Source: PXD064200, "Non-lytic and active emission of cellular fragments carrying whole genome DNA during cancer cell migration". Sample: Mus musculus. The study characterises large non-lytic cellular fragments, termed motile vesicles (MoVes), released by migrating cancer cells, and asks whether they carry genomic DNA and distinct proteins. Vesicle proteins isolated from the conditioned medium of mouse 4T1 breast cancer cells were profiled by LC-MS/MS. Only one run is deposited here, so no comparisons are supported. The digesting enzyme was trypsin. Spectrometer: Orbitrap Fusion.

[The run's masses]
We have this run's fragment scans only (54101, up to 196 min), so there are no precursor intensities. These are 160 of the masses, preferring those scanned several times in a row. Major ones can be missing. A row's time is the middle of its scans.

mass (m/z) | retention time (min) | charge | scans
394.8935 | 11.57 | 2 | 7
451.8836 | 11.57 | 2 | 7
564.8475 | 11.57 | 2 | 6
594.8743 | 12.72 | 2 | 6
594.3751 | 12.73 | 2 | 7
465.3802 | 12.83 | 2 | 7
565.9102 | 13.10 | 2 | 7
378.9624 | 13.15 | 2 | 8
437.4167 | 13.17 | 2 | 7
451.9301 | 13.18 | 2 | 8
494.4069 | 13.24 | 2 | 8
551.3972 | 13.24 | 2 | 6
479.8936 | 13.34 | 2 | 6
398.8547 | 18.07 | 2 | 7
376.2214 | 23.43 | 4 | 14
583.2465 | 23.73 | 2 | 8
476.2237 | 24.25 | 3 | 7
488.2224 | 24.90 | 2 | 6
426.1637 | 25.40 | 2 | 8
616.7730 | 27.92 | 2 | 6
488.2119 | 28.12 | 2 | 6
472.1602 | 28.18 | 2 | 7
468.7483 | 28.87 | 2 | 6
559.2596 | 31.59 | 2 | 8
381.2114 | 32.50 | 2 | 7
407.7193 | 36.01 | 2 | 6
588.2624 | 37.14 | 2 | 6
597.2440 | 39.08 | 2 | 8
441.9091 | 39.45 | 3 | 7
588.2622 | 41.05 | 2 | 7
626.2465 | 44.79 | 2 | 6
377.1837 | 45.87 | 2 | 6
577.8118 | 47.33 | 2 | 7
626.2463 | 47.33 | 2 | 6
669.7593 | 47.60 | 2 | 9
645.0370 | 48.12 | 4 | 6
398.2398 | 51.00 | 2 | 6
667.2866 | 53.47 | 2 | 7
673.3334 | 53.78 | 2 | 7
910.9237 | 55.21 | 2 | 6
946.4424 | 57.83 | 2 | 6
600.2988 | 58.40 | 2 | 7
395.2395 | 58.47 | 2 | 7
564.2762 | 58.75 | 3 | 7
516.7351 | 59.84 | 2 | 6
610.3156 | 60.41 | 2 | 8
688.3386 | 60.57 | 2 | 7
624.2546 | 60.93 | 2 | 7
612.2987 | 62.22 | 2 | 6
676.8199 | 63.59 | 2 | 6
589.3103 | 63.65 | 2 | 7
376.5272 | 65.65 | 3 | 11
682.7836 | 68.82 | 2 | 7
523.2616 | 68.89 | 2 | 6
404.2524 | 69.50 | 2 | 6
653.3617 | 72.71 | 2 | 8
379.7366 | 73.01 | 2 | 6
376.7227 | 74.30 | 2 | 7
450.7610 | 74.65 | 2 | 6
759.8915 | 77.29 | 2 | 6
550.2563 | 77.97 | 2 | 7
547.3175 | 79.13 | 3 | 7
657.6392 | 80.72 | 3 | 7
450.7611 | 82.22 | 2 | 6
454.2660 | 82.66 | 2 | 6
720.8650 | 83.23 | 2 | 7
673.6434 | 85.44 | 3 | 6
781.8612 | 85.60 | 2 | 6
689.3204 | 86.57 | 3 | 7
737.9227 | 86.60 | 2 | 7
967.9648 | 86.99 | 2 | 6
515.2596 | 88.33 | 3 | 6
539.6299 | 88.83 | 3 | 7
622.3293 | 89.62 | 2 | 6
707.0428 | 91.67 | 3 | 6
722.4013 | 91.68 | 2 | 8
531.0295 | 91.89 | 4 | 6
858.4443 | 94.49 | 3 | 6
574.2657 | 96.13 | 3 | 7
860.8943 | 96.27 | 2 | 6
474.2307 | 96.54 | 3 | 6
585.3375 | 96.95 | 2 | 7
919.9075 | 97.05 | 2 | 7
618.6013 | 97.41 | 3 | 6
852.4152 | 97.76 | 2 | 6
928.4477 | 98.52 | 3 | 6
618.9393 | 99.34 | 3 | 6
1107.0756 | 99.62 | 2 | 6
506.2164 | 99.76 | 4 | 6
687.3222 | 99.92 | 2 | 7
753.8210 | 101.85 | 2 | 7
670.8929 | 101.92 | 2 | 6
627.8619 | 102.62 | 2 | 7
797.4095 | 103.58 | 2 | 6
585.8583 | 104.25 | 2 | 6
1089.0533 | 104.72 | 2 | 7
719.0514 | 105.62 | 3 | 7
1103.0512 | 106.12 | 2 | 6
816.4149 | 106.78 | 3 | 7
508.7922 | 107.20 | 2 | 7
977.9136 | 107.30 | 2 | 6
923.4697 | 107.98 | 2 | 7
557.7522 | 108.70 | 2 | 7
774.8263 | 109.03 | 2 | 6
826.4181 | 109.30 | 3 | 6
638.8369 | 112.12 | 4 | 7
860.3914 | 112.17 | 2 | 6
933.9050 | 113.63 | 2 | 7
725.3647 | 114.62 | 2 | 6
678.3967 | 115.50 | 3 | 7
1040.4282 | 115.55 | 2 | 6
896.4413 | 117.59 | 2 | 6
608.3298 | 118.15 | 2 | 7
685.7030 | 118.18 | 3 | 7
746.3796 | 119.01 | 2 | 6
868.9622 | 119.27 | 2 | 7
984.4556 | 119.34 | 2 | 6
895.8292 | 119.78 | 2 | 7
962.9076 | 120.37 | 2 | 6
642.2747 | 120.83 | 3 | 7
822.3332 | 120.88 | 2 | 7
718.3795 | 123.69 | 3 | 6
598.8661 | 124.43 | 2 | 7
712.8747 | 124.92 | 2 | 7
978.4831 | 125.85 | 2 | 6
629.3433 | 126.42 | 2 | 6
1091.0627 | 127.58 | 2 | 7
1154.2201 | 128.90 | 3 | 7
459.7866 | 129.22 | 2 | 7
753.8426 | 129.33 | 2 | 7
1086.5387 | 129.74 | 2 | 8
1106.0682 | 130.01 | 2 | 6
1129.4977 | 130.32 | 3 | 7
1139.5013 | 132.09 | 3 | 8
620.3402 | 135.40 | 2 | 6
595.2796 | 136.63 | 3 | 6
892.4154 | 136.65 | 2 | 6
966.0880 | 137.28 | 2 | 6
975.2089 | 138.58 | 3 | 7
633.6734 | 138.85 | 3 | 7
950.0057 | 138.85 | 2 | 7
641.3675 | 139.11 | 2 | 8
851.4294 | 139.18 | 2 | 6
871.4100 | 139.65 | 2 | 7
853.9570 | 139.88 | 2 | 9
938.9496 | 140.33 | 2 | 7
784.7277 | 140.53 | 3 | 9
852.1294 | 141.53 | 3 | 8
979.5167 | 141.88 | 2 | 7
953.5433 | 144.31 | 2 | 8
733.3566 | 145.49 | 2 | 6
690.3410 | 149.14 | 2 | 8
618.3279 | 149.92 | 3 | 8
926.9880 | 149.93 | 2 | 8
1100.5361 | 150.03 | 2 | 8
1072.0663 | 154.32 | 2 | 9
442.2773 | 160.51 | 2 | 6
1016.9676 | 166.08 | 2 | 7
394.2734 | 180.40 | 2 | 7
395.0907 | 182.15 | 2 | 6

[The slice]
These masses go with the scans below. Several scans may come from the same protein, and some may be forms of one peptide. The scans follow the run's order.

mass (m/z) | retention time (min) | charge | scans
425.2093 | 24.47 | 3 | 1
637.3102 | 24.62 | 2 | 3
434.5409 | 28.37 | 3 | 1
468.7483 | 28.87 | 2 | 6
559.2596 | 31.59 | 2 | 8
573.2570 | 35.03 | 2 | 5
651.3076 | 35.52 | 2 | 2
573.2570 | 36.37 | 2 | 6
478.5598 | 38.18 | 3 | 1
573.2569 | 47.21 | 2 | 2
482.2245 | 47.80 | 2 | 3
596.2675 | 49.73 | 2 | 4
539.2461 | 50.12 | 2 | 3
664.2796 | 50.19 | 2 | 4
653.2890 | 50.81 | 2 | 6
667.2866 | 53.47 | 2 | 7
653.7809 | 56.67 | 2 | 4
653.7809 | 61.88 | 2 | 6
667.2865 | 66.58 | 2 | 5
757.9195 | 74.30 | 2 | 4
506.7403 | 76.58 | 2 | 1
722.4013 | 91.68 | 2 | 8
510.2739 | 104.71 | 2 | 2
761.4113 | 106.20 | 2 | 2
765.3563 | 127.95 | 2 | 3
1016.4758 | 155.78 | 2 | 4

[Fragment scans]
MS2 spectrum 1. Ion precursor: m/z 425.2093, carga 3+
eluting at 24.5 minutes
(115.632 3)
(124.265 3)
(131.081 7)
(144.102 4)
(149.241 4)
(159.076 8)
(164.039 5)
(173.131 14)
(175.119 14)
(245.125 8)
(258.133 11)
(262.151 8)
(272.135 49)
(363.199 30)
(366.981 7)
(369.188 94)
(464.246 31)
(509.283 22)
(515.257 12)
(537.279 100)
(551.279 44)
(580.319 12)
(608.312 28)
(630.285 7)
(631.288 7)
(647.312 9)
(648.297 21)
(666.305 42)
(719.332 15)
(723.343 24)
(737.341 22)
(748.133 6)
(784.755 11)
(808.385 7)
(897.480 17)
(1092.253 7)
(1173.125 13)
Best hit: RDPPAADSTTSR
Reliability: high
Peak identities:
  175.119 y1
  245.125 y2-NH3
  262.151 y2
  272.135 b2
  363.199 y3
  369.188 b3
  464.246 y4
  509.283 a5
  537.279 b5
  551.279 y5
  580.319 a6
  608.312 b6
  648.297 y6-H2O
  666.305 y6
  719.332 y7-H2O
  723.343 b7
  737.341 y7
  808.385 y8

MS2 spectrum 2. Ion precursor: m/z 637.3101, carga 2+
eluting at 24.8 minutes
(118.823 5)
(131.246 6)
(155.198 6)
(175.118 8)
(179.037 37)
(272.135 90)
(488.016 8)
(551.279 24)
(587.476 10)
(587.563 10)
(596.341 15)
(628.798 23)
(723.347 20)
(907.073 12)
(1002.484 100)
The same neutral mass as scan 1, in a different charge state and at about the same time. The peaks in common include that scan's b2, b7, y1 and y5.
Best hit: RDPPAADSTTSR
Reliability: fairly high
Peak identities:
  175.118 y1
  272.135 b2
  551.279 y5
  628.798 parent-NH3^2+
  723.347 b7
  1002.484 y10

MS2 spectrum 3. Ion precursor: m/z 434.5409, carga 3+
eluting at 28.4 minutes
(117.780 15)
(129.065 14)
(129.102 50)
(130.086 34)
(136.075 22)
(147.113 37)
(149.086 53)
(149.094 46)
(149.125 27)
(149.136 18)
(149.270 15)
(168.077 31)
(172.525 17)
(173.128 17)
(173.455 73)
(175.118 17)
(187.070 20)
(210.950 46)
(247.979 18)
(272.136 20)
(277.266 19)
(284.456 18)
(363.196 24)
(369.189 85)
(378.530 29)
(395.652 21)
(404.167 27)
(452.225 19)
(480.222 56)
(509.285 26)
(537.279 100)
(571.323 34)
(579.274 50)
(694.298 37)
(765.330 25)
Compared with scan 1, this peptide measures about 27.99 Da heavier. The peaks in common include scan 1's b2, b3, b5, y1 and y3. Shifted by that mass: that scan's y5 to 579.274, y6 to 694.298, y7 to 765.330.
Best hit: RDPPAADS(fo)TTSR
Reliability: low
Alternatives: RDPPAADST(fo)TSR, very low; RDPPAADSTTS(fo)R, very low
Same sequence; the site is what is uncertain.
Peak identities under the best match:
  175.118 y1
  272.136 b2
  363.196 y3
  369.189 b3
  509.285 a5
  537.279 b5
  579.274 y5
  694.298 y6
  765.330 y7

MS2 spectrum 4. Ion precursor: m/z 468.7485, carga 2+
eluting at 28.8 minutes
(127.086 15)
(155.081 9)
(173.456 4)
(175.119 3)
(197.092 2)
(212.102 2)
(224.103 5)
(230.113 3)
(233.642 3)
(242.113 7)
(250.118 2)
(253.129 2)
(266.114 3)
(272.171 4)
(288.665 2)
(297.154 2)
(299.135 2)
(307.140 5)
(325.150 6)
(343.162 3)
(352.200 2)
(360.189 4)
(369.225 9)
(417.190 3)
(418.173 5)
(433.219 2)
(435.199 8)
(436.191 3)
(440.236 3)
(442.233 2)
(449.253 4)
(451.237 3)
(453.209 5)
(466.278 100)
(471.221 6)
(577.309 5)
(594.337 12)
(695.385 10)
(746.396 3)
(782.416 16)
Best hit: GPSTQPPPR
Reliability: high
Peak identities:
  127.086 a2
  155.081 b2
  175.119 y1
  212.102 TQ-H2O internal
  224.103 b3-H2O
  230.113 TQ internal
  233.642 y4^2+
  242.113 b3
  272.171 y2
  325.150 b4-H2O
  343.162 b4
  352.200 y3-NH3
  369.225 y3
  440.236 y8^2+
  449.253 y4-NH3
  453.209 b5-H2O
  466.278 y4
  471.221 b5
  577.309 y5-NH3
  594.337 y5
  695.385 y6
  782.416 y7

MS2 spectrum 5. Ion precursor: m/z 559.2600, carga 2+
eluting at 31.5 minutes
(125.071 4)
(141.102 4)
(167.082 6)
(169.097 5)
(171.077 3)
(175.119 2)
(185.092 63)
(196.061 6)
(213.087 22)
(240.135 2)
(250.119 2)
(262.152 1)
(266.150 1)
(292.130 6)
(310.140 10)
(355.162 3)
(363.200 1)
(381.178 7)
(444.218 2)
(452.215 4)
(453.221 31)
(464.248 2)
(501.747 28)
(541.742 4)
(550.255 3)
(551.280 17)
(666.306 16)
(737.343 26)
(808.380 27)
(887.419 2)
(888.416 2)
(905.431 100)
Against scan 1, this peptide measures about 156.10 Da lighter. Shared peaks include that scan's y1, y2, y3, y4, y5, y6, y7 and y8. Moved by the same mass: that scan's b3 to 213.087 (b2 here), b5 to 381.178 (b4 here), b6 to 452.215 (b5 here).
Best hit: DPPAADSTTSR
Reliability: high
Peak identities:
  141.102 PA-CO internal
  169.097 PA internal
  175.119 y1
  185.092 a2
  213.087 b2
  240.135 PAA internal
  262.152 y2
  266.150 PPA internal
  292.130 b3-H2O
  310.140 b3
  355.162 PAAD internal
  363.200 y3
  381.178 b4
  444.218 y9-H2O^2+
  452.215 b5
  453.221 y9^2+
  464.248 y4
  501.747 y10^2+
  550.255 parent-H2O^2+
  551.280 y5
  666.306 y6
  737.343 y7
  808.380 y8
  887.419 y9-H2O
  888.416 y9-NH3
  905.431 y9

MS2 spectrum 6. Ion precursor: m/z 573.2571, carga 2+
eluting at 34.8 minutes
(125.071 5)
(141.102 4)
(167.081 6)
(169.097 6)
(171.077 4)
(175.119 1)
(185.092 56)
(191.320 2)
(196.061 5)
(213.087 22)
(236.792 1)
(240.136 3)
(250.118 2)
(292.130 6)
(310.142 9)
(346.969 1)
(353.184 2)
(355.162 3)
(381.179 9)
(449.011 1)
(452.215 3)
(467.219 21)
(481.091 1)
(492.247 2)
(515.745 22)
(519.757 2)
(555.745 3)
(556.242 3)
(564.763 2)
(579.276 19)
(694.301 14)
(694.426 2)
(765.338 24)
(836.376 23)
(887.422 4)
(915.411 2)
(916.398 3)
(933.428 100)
Best hit: DPPAADSTTS(fo)R
Reliability: low
Alternatives: DPPAADST(fo)TSR, very low; DPPAADSTT(fo)SR, very low; DPPAADS(fo)TTSR, very low
Same sequence; the site is what is uncertain.
Peak identities under the best match:
  141.102 PA-CO internal
  169.097 PA internal
  175.119 y1
  185.092 a2
  213.087 b2
  240.136 PAA internal
  292.130 b3-H2O
  310.142 b3
  353.184 a4
  355.162 PAAD internal
  381.179 b4
  452.215 b5
  467.219 y9^2+
  492.247 y4
  515.745 y10^2+
  579.276 y5
  694.301 y6
  765.338 y7
  836.376 y8
  915.411 y9-H2O
  916.398 y9-NH3
  933.428 y9

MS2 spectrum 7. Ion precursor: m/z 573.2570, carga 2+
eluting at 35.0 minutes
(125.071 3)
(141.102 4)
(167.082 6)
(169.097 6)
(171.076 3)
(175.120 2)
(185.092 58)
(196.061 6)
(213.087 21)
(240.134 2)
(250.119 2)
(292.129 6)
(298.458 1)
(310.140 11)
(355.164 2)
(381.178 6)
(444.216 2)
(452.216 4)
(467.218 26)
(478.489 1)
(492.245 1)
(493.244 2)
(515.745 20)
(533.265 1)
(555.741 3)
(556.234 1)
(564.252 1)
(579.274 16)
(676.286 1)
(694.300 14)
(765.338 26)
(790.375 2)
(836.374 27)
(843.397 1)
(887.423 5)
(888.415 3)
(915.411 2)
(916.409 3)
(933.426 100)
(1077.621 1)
Best hit: DPPAADSTTS(fo)R
Reliability: low
Alternatives: DPPAADST(fo)TSR, very low; DPPAADSTT(fo)SR, very low
Same sequence; the site is what is uncertain.
Peak identities under the best match:
  141.102 PA-CO internal
  169.097 PA internal
  175.120 y1
  185.092 a2
  213.087 b2
  240.134 PAA internal
  292.129 b3-H2O
  310.140 b3
  355.164 PAAD internal
  381.178 b4
  452.216 b5
  467.218 y9^2+
  492.245 y4
  515.745 y10^2+
  564.252 parent-H2O^2+
  579.274 y5
  676.286 y6-H2O
  694.300 y6
  765.338 y7
  836.374 y8
  915.411 y9-H2O
  916.409 y9-NH3
  933.426 y9

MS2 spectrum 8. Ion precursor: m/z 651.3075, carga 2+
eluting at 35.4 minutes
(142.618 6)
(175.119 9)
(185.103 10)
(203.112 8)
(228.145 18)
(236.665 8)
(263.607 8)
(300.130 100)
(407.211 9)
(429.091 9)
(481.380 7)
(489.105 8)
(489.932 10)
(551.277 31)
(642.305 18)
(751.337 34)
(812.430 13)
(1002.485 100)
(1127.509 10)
Best hit: (fo)-RDPPAADSTTSR
Reliability: low
Peak identities:
  175.119 y1
  185.103 b1
  300.130 b2
  551.277 y5
  642.305 parent-H2O^2+
  751.337 b7
  1002.485 y10
  1127.509 b11

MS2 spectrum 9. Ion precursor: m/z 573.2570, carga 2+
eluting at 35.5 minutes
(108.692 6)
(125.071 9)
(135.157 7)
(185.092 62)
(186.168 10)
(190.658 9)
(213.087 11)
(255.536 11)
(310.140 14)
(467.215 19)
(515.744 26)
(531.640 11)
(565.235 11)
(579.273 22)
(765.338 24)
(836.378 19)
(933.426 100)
Best hit: DPPAADS(fo)TTSR
Reliability: very low
Alternatives: DPPAADSTTS(fo)R, very low; DPPAADST(fo)TSR, very low; DPPAADSTT(fo)SR, very low
Same sequence; the site is what is uncertain.
Peak identities under the best match:
  185.092 a2
  213.087 b2
  310.140 b3
  467.215 y9^2+
  515.744 y10^2+
  579.273 y5
  765.338 y7
  836.378 y8
  933.426 y9

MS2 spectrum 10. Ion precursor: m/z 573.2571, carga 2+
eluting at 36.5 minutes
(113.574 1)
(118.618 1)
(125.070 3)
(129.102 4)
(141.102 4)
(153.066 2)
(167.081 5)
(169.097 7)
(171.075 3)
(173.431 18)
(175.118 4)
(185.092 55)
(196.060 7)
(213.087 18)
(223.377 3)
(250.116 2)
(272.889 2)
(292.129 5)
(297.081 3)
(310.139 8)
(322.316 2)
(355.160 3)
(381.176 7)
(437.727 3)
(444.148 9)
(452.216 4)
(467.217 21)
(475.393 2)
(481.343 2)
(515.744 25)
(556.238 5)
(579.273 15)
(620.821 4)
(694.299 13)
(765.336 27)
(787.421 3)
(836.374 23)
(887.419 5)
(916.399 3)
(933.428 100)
Best hit: DPPAADS(fo)TTSR
Reliability: very low
Alternatives: DPPAADSTTS(fo)R, very low; DPPAADST(fo)TSR, very low; DPPAADSTT(fo)SR, very low
Same sequence; the site is what is uncertain.
Peak identities under the best match:
  141.102 PA-CO internal
  169.097 PA internal
  175.118 y1
  185.092 a2
  213.087 b2
  292.129 b3-H2O
  310.139 b3
  355.160 PAAD internal
  381.176 b4
  452.216 b5
  467.217 y9^2+
  515.744 y10^2+
  579.273 y5
  694.299 y6
  765.336 y7
  836.374 y8
  916.399 y9-NH3
  933.428 y9

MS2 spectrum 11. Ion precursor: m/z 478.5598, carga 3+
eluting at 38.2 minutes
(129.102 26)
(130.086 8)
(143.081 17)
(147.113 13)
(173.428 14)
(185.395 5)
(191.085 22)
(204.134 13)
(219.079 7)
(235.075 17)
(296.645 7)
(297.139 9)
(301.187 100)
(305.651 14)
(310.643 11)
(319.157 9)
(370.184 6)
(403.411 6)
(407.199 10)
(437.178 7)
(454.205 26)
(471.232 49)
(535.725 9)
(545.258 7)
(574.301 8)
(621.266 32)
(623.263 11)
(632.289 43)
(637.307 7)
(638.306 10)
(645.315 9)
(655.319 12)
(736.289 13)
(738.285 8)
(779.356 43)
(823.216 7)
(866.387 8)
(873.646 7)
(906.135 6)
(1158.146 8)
Best hit: KNNNPSFSEDPGK
Reliability: high
Peak identities:
  129.102 y1-H2O
  130.086 y1-NH3
  147.113 y1
  204.134 y2
  301.187 y3
  319.157 b6-H2O^2+
  454.205 b4-NH3
  471.232 b4
  545.258 y5
  632.289 y6
  637.307 b6-H2O
  655.319 b6
  779.356 y7
  866.387 y8

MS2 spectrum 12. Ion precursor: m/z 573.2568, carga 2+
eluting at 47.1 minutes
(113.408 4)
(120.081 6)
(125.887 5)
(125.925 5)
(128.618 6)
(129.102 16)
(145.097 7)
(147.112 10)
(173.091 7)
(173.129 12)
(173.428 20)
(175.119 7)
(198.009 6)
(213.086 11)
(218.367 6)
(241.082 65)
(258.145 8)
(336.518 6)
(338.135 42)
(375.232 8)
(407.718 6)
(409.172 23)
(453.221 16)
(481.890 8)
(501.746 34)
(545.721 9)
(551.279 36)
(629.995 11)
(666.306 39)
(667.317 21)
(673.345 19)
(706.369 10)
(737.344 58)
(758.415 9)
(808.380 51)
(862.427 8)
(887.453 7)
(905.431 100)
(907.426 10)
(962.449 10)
Against scan 5, the neutral mass is about 27.99 Da heavier. Shared peaks include that scan's y1, y5, y6, y7, y8, y9, y9^2+ and y10^2+. Shifted by that mass: that scan's b2 to 241.082, b3 to 338.135, b4 to 409.172.
Best hit: (fo)-DPPAADSTTSR
Reliability: fairly high
Peak identities:
  175.119 y1
  213.086 a2
  241.082 b2
  338.135 b3
  409.172 b4
  453.221 y9^2+
  501.746 y10^2+
  551.279 y5
  666.306 y6
  737.344 y7
  808.380 y8
  905.431 y9

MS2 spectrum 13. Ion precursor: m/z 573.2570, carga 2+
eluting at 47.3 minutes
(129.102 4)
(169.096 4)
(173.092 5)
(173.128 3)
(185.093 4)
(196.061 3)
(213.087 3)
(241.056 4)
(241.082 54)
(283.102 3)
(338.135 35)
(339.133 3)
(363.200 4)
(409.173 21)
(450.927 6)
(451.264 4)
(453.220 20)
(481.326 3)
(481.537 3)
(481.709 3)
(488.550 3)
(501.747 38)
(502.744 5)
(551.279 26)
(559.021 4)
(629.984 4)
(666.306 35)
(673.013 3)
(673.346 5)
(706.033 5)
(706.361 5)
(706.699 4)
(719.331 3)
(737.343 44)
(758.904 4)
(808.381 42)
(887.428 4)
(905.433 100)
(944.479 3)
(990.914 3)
Same precursor as scan 12 and at about the same time. The peaks in common include that scan's b4, y5, y6, y7, y8, y9, y9^2+ and y10^2+.
Best hit: (fo)-DPPAADSTTSR
Reliability: fairly high
Peak identities:
  169.096 PA internal
  213.087 a2
  241.082 b2
  338.135 b3
  363.200 y3
  409.173 b4
  453.220 y9^2+
  501.747 y10^2+
  551.279 y5
  666.306 y6
  719.331 y7-H2O
  737.343 y7
  808.381 y8
  887.428 y9-H2O
  905.433 y9

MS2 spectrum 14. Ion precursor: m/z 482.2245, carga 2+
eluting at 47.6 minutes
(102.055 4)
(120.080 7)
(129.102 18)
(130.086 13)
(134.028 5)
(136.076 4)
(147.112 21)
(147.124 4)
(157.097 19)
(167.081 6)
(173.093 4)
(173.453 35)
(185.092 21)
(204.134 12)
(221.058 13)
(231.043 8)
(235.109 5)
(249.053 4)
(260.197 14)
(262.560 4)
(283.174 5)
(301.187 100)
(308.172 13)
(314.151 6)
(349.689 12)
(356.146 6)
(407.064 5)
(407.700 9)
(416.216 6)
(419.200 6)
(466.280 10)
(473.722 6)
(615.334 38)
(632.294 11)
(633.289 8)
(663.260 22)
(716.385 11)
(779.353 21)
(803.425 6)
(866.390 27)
Against scan 11, the neutral mass is about 470.22 Da lighter. Shared peaks include scan 11's y1, y2, y3, y6, y7 and y8. Shifted by that mass: that scan's b6 to 185.092 (b2 here).
Best hit: PSFSEDPGK
Reliability: high
Peak identities:
  102.055 Imm-E
  120.080 Imm-F
  129.102 y1-H2O
  130.086 y1-NH3
  147.112 y1
  157.097 a2
  167.081 b2-H2O
  185.092 b2
  204.134 y2
  235.109 SF internal
  283.174 y3-H2O
  301.187 y3
  314.151 b3-H2O
  416.216 y4
  632.294 y6
  663.260 b6
  779.353 y7
  866.390 y8

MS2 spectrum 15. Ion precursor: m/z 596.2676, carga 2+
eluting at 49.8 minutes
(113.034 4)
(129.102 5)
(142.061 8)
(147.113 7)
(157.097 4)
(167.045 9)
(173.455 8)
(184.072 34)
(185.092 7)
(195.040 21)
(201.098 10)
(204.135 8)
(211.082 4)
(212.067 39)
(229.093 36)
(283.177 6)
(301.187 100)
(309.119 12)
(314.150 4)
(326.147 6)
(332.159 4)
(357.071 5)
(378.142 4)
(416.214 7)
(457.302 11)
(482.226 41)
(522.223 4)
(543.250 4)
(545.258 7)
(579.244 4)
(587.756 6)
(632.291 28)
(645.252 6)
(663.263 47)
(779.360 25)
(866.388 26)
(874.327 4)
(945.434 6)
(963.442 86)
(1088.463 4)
Against scan 14, this peptide measures about 228.09 Da heavier. The peaks in common include scan 14's y1, y2, y3, y4, y6, y7 and y8.
Best hit: NNPSFSEDPGK
Reliability: high
Peak identities:
  129.102 y1-H2O
  147.113 y1
  157.097 PS-CO internal
  185.092 PS internal
  201.098 a2
  204.135 y2
  211.082 b2-H2O
  212.067 b2-NH3
  229.093 b2
  283.177 y3-H2O
  301.187 y3
  309.119 b3-NH3
  314.150 PSF-H2O internal
  326.147 b3
  332.159 PSF internal
  416.214 y4
  482.226 y9^2+
  545.258 y5
  587.756 parent-NH3^2+
  632.291 y6
  663.263 PSFSED internal
  779.360 y7
  866.388 y8
  874.327 b8-NH3
  945.434 y9-H2O
  963.442 y9

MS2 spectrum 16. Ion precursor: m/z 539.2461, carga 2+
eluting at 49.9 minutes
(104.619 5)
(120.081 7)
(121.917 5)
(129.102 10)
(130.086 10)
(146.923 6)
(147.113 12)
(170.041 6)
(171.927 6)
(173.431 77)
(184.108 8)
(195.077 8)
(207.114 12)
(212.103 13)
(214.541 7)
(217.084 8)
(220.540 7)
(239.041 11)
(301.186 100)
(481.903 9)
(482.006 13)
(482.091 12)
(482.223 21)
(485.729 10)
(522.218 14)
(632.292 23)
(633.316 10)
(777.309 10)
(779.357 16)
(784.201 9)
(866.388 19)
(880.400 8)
Relative to scan 15, the neutral mass is about 114.04 Da lighter. Shared peaks include scan 15's y1, y3, y6, y7, y8 and y9^2+. Moved by the same mass: that scan's b3 to 212.103 (b2 here).
Best hit: NPSFSEDPGK
Reliability: high
Peak identities:
  120.081 Imm-F
  129.102 y1-H2O
  130.086 y1-NH3
  147.113 y1
  184.108 a2
  195.077 b2-NH3
  212.103 b2
  217.084 SE internal
  301.186 y3
  482.223 y9^2+
  632.292 y6
  777.309 b7
  779.357 y7
  866.388 y8

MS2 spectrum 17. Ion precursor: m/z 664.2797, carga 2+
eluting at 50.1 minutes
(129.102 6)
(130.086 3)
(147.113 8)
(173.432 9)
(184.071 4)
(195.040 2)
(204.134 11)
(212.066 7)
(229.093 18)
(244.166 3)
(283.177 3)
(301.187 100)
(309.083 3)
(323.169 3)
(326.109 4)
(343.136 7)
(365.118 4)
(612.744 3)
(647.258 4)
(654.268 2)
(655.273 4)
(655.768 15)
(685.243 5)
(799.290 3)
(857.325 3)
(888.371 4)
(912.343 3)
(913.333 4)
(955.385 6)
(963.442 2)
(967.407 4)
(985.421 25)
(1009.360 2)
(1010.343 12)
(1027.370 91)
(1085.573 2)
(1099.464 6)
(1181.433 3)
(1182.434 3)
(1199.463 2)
Compared with scan 11, the neutral mass is about 106.11 Da lighter. Recurring here: scan 11's y1, y2 and y3.
Best hit: NNNPSFSEDPGK, carrying a sodium ion in place of a proton (+21.982 Da) at an undetermined site
Reliability: fairly high
Peak identities:
  129.102 y1-H2O
  130.086 y1-NH3
  147.113 y1
  204.134 y2
  212.066 b2-NH3
  229.093 b2
  283.177 y3-H2O
  301.187 y3
  326.109 b3-NH3
  343.136 b3
  654.268 y6
  655.273 parent-H2O^2+
  655.768 parent-NH3^2+
  685.243 PSFSE(na)D internal
  888.371 y8
  912.343 b8
  967.407 y9-H2O
  985.421 y9
  1009.360 b9-H2O
  1010.343 b9-NH3
  1027.370 b9
  1099.464 y10

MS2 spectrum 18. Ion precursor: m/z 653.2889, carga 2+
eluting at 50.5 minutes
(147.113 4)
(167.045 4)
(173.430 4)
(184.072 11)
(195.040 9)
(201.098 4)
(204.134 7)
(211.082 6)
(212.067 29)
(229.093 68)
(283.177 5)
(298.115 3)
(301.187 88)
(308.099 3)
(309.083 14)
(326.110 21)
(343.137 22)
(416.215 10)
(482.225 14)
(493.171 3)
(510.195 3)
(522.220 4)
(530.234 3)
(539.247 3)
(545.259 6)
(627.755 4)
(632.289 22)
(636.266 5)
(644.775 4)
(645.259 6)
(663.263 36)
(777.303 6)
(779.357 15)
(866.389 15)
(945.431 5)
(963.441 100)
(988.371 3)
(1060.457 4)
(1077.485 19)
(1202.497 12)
Relative to scan 17, this peptide measures about 21.98 Da lighter. Recurring here: that scan's b2, b3, y1, y2 and y3. Shifted by that mass: that scan's y6 to 632.289, y8 to 866.389, y9 to 963.441, y10 to 1077.485.
Best hit: NNNPSFSEDPGK
Reliability: high
Peak identities:
  147.113 y1
  201.098 a2
  204.134 y2
  211.082 b2-H2O
  212.067 b2-NH3
  229.093 b2
  283.177 y3-H2O
  301.187 y3
  326.110 b3-NH3
  343.137 b3
  416.215 y4
  482.225 y9^2+
  510.195 b5-NH3
  539.247 y10^2+
  545.259 y5
  632.289 y6
  644.775 parent-NH3^2+
  663.263 PSFSED internal
  779.357 y7
  866.389 y8
  945.431 y9-H2O
  963.441 y9
  988.371 b9-NH3
  1060.457 y10-NH3
  1077.485 y10

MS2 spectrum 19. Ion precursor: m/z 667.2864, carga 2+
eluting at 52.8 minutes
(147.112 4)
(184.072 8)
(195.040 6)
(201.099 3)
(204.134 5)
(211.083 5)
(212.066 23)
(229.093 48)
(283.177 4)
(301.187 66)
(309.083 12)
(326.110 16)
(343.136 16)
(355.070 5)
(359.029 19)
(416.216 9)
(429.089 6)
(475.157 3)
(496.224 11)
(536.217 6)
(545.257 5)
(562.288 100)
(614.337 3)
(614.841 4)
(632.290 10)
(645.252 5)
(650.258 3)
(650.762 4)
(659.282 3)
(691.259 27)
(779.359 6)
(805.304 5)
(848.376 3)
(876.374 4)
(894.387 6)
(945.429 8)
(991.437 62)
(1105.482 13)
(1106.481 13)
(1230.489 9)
Against scan 18, this peptide measures about 27.99 Da heavier. Shared peaks include that scan's b3, y1, y2, y3, y4, y5, y6 and y7. Shifted by that mass, divided by the ion's charge: scan 18's y8 to 894.387, y9 to 991.437, y9^2+ to 496.224, y10 to 1105.482.
Best hit: NNNPS(fo)FSEDPGK
Reliability: fairly high
Peak identities:
  147.112 y1
  201.099 a2
  204.134 y2
  211.083 b2-H2O
  212.066 b2-NH3
  229.093 b2
  283.177 y3-H2O
  301.187 y3
  326.110 b3-NH3
  343.136 b3
  416.216 y4
  496.224 y9^2+
  545.257 y5
  632.290 y6
  691.259 PS(fo)FSED internal
  779.359 y7
  876.374 y8-H2O
  894.387 y8
  991.437 y9
  1105.482 y10
  1106.481 y10 M+1

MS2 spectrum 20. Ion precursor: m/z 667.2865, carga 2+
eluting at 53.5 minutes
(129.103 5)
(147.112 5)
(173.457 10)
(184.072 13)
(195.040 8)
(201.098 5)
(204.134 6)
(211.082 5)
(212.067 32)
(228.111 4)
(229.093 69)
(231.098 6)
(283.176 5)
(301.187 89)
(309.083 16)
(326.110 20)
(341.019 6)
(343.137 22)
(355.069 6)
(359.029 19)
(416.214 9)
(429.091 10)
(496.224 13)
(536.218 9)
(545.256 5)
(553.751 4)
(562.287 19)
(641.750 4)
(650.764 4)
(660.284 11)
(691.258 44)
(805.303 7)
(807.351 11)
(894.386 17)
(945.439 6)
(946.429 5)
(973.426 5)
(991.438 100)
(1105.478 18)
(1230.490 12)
The same precursor as scan 19. A modification may sit on another residue here, which would move the fragments between the two sites. Shared peaks include scan 19's y2, y3, y4, y5, y8, y9, y9^2+ and y10.
Best hit: NNNPSFS(fo)EDPGK
Reliability: fairly high
Peak identities:
  129.103 y1-H2O
  147.112 y1
  201.098 a2
  204.134 y2
  211.082 b2-H2O
  212.067 b2-NH3
  229.093 b2
  283.176 y3-H2O
  301.187 y3
  326.110 b3-NH3
  343.137 b3
  416.214 y4
  496.224 y9^2+
  545.256 y5
  660.284 y6
  691.258 PSFS(fo)ED internal
  807.351 y7
  894.386 y8
  973.426 y9-H2O
  991.438 y9
  1105.478 y10

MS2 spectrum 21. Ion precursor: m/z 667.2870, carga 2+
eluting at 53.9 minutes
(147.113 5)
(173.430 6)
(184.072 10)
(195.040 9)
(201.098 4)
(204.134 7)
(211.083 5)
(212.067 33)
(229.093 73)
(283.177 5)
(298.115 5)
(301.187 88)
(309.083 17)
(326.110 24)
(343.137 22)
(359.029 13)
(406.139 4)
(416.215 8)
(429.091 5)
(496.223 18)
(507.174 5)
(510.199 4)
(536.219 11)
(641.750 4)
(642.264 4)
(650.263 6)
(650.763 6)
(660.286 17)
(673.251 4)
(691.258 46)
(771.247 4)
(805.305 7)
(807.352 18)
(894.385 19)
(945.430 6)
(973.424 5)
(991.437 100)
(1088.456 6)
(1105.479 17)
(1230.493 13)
The same precursor as scan 20 and at about the same time. The peaks in common include that scan's y3, y4, y6, y7, y8, y9, y9^2+ and y10.
Best hit: NNNPSFS(fo)EDPGK
Reliability: fairly high
Peak identities:
  147.113 y1
  201.098 a2
  204.134 y2
  211.083 b2-H2O
  212.067 b2-NH3
  229.093 b2
  283.177 y3-H2O
  301.187 y3
  326.110 b3-NH3
  343.137 b3
  416.215 y4
  496.223 y9^2+
  507.174 FS(fo)ED internal
  510.199 b5-NH3
  660.286 y6
  691.258 PSFS(fo)ED internal
  807.352 y7
  894.385 y8
  973.424 y9-H2O
  991.437 y9
  1088.456 y10-NH3
  1105.479 y10

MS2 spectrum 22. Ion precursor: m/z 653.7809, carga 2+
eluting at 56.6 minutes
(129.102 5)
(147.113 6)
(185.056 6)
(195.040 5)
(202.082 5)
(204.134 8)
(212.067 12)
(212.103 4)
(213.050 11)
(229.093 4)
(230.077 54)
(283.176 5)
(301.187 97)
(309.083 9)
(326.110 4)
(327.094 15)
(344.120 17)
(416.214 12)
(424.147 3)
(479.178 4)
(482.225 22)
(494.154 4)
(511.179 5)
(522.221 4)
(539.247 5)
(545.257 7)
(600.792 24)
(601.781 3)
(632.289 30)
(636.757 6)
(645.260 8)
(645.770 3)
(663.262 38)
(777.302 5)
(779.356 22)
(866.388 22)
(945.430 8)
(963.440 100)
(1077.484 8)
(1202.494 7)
Compared with scan 18, this peptide measures about 0.98 Da heavier. Recurring here: that scan's y5, y6, y7, y8, y9, y9^2+, y10 and y10^2+. Shifted by that mass: scan 18's b2 to 230.077, b3 to 344.120.
Best hit: NN(deam)NPSFSEDPGK
Reliability: medium
Alternatives: N(deam)NNPSFSEDPGK, very low
Same sequence; the site is what is uncertain.
Peak identities under the best match:
  129.102 y1-H2O
  147.113 y1
  202.082 a2
  204.134 y2
  212.067 b2-H2O
  212.103 NP internal
  213.050 b2-NH3
  230.077 b2
  283.176 y3-H2O
  301.187 y3
  326.110 b3-H2O
  327.094 b3-NH3
  344.120 b3
  416.214 y4
  424.147 b4-NH3
  479.178 FSED internal
  482.225 y9^2+
  511.179 b5-NH3
  539.247 y10^2+
  545.257 y5
  632.289 y6
  663.262 PSFSED internal
  779.356 y7
  866.388 y8
  945.430 y9-H2O
  963.440 y9
  1077.484 y10

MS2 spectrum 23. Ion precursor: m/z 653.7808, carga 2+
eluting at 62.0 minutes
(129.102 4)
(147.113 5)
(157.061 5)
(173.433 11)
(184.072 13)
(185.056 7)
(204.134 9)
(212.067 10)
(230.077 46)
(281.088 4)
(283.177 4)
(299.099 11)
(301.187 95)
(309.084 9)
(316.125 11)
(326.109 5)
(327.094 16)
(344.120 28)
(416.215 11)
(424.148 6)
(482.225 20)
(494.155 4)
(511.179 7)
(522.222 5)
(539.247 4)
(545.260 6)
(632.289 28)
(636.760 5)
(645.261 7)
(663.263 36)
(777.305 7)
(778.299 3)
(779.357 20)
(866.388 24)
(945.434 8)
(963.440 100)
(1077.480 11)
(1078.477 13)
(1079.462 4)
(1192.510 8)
Compared with scan 18, this peptide measures about 0.98 Da heavier. Recurring here: that scan's y5, y6, y7, y8, y9, y9^2+, y10 and y10^2+. Moved by the same mass: scan 18's b2 to 230.077, b3 to 344.120.
Best hit: NN(deam)NPSFSEDPGK
Reliability: fairly high
Alternatives: N(deam)NNPSFSEDPGK, very low
Same sequence; the site is what is uncertain.
Peak identities under the best match:
  129.102 y1-H2O
  147.113 y1
  204.134 y2
  212.067 b2-H2O
  230.077 b2
  283.177 y3-H2O
  301.187 y3
  316.125 a3
  326.109 b3-H2O
  327.094 b3-NH3
  344.120 b3
  416.215 y4
  424.148 b4-NH3
  482.225 y9^2+
  511.179 b5-NH3
  539.247 y10^2+
  545.260 y5
  632.289 y6
  663.263 PSFSED internal
  779.357 y7
  866.388 y8
  945.434 y9-H2O
  963.440 y9
  1077.480 y10
  1078.477 y10 M+1
  1192.510 y11

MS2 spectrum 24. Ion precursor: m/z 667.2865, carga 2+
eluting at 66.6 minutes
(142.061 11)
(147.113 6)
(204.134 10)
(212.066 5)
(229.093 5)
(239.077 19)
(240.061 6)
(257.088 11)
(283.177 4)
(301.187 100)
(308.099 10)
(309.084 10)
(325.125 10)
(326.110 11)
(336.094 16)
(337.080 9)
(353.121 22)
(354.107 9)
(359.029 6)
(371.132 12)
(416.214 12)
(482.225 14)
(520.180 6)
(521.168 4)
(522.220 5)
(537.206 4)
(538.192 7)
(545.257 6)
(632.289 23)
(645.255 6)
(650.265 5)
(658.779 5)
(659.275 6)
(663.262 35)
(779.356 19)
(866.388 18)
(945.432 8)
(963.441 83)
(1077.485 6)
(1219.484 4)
The same precursor as scan 20, but 13 min later. A modification may sit on another residue here, which would move the fragments between the two sites. Recurring here: that scan's y1, y2, y3, y4 and y5.
Best hit: (fo)-NNNPSFSEDPGK
Reliability: medium
Peak identities:
  147.113 y1
  204.134 y2
  229.093 a2
  239.077 b2-H2O
  240.061 b2-NH3
  257.088 b2
  283.177 y3-H2O
  301.187 y3
  353.121 b3-H2O
  354.107 b3-NH3
  371.132 b3
  416.214 y4
  482.225 y9^2+
  537.206 b5-H2O
  538.192 b5-NH3
  545.257 y5
  632.289 y6
  658.779 parent-NH3^2+
  659.275 parent-NH3^2+ M+1
  663.262 PSFSED internal
  779.356 y7
  866.388 y8
  945.432 y9-H2O
  963.441 y9
  1077.485 y10

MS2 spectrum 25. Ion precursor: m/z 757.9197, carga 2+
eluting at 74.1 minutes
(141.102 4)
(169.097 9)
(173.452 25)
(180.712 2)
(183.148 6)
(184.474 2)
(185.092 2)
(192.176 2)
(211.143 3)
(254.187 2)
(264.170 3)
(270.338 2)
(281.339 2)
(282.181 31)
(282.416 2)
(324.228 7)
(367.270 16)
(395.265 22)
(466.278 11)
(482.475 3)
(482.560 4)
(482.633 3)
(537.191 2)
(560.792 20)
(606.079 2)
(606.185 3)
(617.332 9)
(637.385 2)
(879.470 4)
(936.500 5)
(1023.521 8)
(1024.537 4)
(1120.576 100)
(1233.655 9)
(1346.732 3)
Best hit: APILPSGPSTQPPPR
Reliability: high
Peak identities:
  141.102 a2
  169.097 b2
  183.148 PI-CO internal
  185.092 PS internal
  211.143 PI internal
  254.187 a3
  264.170 b3-H2O
  282.181 b3
  324.228 PIL internal
  367.270 a4
  395.265 b4
  466.278 y4
  560.792 y11^2+
  617.332 y12^2+
  879.470 y8
  936.500 y9
  1023.521 y10
  1120.576 y11
  1233.655 y12
  1346.732 y13

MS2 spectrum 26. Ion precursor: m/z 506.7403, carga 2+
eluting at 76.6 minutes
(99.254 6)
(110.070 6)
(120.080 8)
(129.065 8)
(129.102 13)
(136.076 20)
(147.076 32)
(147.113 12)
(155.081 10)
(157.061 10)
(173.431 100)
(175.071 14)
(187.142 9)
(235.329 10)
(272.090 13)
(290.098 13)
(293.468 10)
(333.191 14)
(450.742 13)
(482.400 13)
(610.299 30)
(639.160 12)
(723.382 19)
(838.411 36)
Best hit: SSDLYNWK
Reliability: high
Peak identities:
  129.102 y1-H2O
  136.076 Imm-Y
  147.076 a2
  147.113 y1
  157.061 b2-H2O
  175.071 b2
  272.090 b3-H2O
  290.098 b3
  333.191 y2
  610.299 y4
  723.382 y5
  838.411 y6

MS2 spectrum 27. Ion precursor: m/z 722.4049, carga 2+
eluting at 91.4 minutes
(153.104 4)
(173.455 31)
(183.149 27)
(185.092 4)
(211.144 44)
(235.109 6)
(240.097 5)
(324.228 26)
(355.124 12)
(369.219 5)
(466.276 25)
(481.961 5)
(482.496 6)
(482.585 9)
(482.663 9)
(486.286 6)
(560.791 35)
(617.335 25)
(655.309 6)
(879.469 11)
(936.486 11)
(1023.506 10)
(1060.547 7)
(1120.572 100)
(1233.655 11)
Relative to scan 25, the neutral mass is about 71.03 Da lighter. Shared peaks include that scan's y4, y8, y9, y10, y11, y11^2+, y12 and y12^2+. Shifted by that mass: that scan's b4 to 324.228 (b3 here).
Best hit: PILPSGPSTQPPPR
Reliability: high
Peak identities:
  183.149 a2
  185.092 PS internal
  211.144 b2
  324.228 b3
  369.219 y3
  466.276 y4
  560.791 y11^2+
  617.335 y12^2+
  879.469 y8
  936.486 y9
  1023.506 y10
  1120.572 y11
  1233.655 y12

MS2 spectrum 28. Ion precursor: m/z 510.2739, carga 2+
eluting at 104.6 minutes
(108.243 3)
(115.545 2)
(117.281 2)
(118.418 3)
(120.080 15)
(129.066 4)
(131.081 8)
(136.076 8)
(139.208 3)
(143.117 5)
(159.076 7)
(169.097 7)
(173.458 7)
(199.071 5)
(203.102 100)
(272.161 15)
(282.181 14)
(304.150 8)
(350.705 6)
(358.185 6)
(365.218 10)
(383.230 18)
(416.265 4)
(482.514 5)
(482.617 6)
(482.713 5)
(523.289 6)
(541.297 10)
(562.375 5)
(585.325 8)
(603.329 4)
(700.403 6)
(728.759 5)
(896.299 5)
Best hit: SALYPALTPS
Reliability: high
Peak identities:
  131.081 a2
  136.076 Imm-Y
  159.076 b2
  169.097 PA internal
  203.102 y2
  272.161 b3
  282.181 PAL internal
  304.150 y3
  383.230 PALT internal
  585.325 y6

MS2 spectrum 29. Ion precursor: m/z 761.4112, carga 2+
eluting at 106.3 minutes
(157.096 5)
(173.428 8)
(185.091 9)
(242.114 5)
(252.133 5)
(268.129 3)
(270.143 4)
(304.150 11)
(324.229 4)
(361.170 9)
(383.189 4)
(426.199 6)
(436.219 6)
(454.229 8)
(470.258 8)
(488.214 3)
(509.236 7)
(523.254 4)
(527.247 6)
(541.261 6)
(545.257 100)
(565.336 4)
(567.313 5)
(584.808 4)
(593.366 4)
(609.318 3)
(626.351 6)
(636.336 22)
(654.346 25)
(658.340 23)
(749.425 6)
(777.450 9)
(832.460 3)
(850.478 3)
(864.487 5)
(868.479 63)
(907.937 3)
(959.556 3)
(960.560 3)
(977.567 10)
Best hit: LSPSPTAPILPSGPST
Reliability: fairly high
Peak identities:
  157.096 SP-CO internal
  185.091 SP internal
  242.114 PSG internal
  252.133 PTA-H2O internal
  270.143 PTA internal
  304.150 y3
  324.229 PIL internal
  361.170 y4
  426.199 PSGPS internal
  454.229 PSPTA internal
  527.247 y6-H2O
  545.257 y6
  565.336 PILPSG internal
  593.366 PTAPIL internal
  626.351 a7
  636.336 b7-H2O
  654.346 b7
  658.340 y7
  864.487 b9
  868.479 y9
  959.556 b10-H2O
  960.560 b10-H2O M+1
  977.567 b10

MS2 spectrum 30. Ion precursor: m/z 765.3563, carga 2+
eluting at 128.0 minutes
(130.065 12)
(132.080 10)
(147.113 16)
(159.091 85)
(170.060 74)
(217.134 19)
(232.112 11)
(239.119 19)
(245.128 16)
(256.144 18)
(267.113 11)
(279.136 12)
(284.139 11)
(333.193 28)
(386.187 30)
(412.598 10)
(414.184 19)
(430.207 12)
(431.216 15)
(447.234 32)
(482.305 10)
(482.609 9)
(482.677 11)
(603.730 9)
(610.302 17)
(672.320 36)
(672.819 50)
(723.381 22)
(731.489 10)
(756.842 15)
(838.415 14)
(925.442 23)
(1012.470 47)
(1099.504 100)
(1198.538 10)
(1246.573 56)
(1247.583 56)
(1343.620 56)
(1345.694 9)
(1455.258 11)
Against scan 26, the neutral mass is about 517.23 Da heavier. Recurring here: that scan's y1, y2, y4, y5 and y6.
Best hit: WPFSSSDLYNWK
Reliability: high
Peak identities:
  147.113 y1
  159.091 Imm-W
  217.134 PF-CO internal
  245.128 PF internal
  256.144 a2
  284.139 b2
  333.193 y2
  430.207 y3-NH3
  447.234 y3
  610.302 y4
  672.320 y11^2+
  672.819 y11^2+ M+1
  723.381 y5
  756.842 parent-NH3^2+
  838.415 y6
  925.442 y7
  1012.470 y8
  1099.504 y9
  1246.573 y10
  1247.583 y10 M+1
  1343.620 y11

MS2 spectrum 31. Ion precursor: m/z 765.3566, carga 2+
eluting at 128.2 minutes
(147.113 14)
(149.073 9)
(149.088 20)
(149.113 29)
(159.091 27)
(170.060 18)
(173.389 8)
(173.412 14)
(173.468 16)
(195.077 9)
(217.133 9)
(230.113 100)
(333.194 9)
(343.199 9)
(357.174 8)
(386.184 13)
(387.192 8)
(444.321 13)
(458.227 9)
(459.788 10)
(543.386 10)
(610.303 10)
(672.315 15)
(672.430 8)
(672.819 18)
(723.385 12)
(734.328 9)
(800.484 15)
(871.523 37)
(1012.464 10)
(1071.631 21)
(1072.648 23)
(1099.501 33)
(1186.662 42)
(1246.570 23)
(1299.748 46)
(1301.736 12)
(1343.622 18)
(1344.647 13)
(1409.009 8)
Same precursor as scan 30 and at about the same time. Recurring here: that scan's y2, y4, y5, y8, y9, y10, y11 and y11^2+.
Best hit: WPFSSSDLYNWK
Reliability: high
Peak identities:
  147.113 y1
  159.091 Imm-W
  333.194 y2
  610.303 y4
  672.315 y11^2+
  672.819 y11^2+ M+1
  723.385 y5
  1012.464 y8
  1099.501 y9
  1246.570 y10
  1343.622 y11

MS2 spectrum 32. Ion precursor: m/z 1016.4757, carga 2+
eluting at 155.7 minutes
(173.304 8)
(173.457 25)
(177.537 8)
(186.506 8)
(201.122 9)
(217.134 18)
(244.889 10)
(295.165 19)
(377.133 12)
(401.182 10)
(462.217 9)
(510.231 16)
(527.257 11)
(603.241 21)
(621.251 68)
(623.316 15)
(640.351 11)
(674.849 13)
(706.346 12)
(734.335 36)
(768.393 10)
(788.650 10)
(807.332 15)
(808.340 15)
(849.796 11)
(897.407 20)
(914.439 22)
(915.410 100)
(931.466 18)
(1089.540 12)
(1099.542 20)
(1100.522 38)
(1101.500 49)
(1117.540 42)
Best hit: LGGNGQLQYWPFSSSDLY
Reliability: fairly high
Peak identities:
  295.165 y2
  377.133 SSSD internal
  510.231 b6-NH3
  527.257 b6
  621.251 PFSSSD internal
  623.316 b7-NH3
  640.351 b7
  768.393 b8
  897.407 y8-H2O
  914.439 b9-NH3
  915.410 y8
  931.466 b9
  1099.542 b10-H2O
  1100.522 b10-NH3
  1101.500 y9
  1117.540 b10

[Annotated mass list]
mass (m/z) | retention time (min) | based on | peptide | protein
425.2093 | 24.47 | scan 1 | RDPPAADSTTSR | Gag-Pol polyprotein (A0A7S8ZXC7)
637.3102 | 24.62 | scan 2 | RDPPAADSTTSR | Gag-Pol polyprotein (A0A7S8ZXC7)
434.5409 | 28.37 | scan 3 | RDPPAADS(fo)TTSR (site uncertain) | Gag-Pol polyprotein (A0A7S8ZXC7)
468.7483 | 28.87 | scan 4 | GPSTQPPPR | Gag-Pol polyprotein (A0A7S8ZXC7)
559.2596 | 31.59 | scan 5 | DPPAADSTTSR | Gag-Pol polyprotein (A0A7S8ZXC7)
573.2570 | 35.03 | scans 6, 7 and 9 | DPPAADSTTS(fo)R (site uncertain) | Gag-Pol polyprotein (A0A7S8ZXC7)
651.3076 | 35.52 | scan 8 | (fo)-RDPPAADSTTSR (only a guess) | Gag-Pol polyprotein (A0A7S8ZXC7), if the peptide is right
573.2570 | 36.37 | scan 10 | DPPAADS(fo)TTSR (site uncertain) | Gag-Pol polyprotein (A0A7S8ZXC7)
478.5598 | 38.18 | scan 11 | KNNNPSFSEDPGK | Gag-Pol polyprotein (A0A7S8ZXC7)
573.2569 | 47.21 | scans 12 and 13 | (fo)-DPPAADSTTSR | Gag-Pol polyprotein (A0A7S8ZXC7)
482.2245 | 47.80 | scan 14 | PSFSEDPGK | Gag-Pol polyprotein (A0A7S8ZXC7)
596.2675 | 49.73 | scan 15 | NNPSFSEDPGK | Gag-Pol polyprotein (A0A7S8ZXC7)
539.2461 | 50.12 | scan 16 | NPSFSEDPGK | Gag-Pol polyprotein (A0A7S8ZXC7)
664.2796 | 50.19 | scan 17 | NNNPSFSEDPGK + a sodium ion in place of a proton (+21.982 Da) (site open) | Gag-Pol polyprotein (A0A7S8ZXC7)
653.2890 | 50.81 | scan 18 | NNNPSFSEDPGK | Gag-Pol polyprotein (A0A7S8ZXC7)
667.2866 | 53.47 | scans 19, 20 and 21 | NNNPS(fo)FSEDPGK | Gag-Pol polyprotein (A0A7S8ZXC7)
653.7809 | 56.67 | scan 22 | NN(deam)NPSFSEDPGK (site uncertain) | Gag-Pol polyprotein (A0A7S8ZXC7)
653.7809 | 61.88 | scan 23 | NN(deam)NPSFSEDPGK (site uncertain) | Gag-Pol polyprotein (A0A7S8ZXC7)
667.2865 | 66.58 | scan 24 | (fo)-NNNPSFSEDPGK (uncertain) | Gag-Pol polyprotein (A0A7S8ZXC7), if the peptide is right
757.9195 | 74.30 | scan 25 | APILPSGPSTQPPPR | Gag-Pol polyprotein (A0A7S8ZXC7)
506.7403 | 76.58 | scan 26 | SSDLYNWK | Gag-Pol polyprotein (A0A7S8ZXC7)
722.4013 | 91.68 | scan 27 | PILPSGPSTQPPPR | Gag-Pol polyprotein (A0A7S8ZXC7)
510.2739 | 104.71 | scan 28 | SALYPALTPS | Gag-Pol polyprotein (A0A7S8ZXC7)
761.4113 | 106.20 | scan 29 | LSPSPTAPILPSGPST | Gag-Pol polyprotein (A0A7S8ZXC7)
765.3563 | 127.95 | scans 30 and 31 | WPFSSSDLYNWK | Gag-Pol polyprotein (A0A7S8ZXC7)
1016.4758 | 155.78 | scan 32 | LGGNGQLQYWPFSSSDLY | Gag-Pol polyprotein (A0A7S8ZXC7)

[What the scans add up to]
- Scans 1, 2, 3, 4, 5, 6, 7, 9, 10, 11, 12, 13, 14, 15, 16, 17, 18, 19, 20, 21, 22, 23, 25, 26, 27, 28, 29, 30, 31 and 32: 15 peptides of Gag-Pol polyprotein (A0A7S8ZXC7). These scans cover residues 105-135, 201-212 and 218-250 of its 1734 residues. Scans 8 and 24 may belong here too.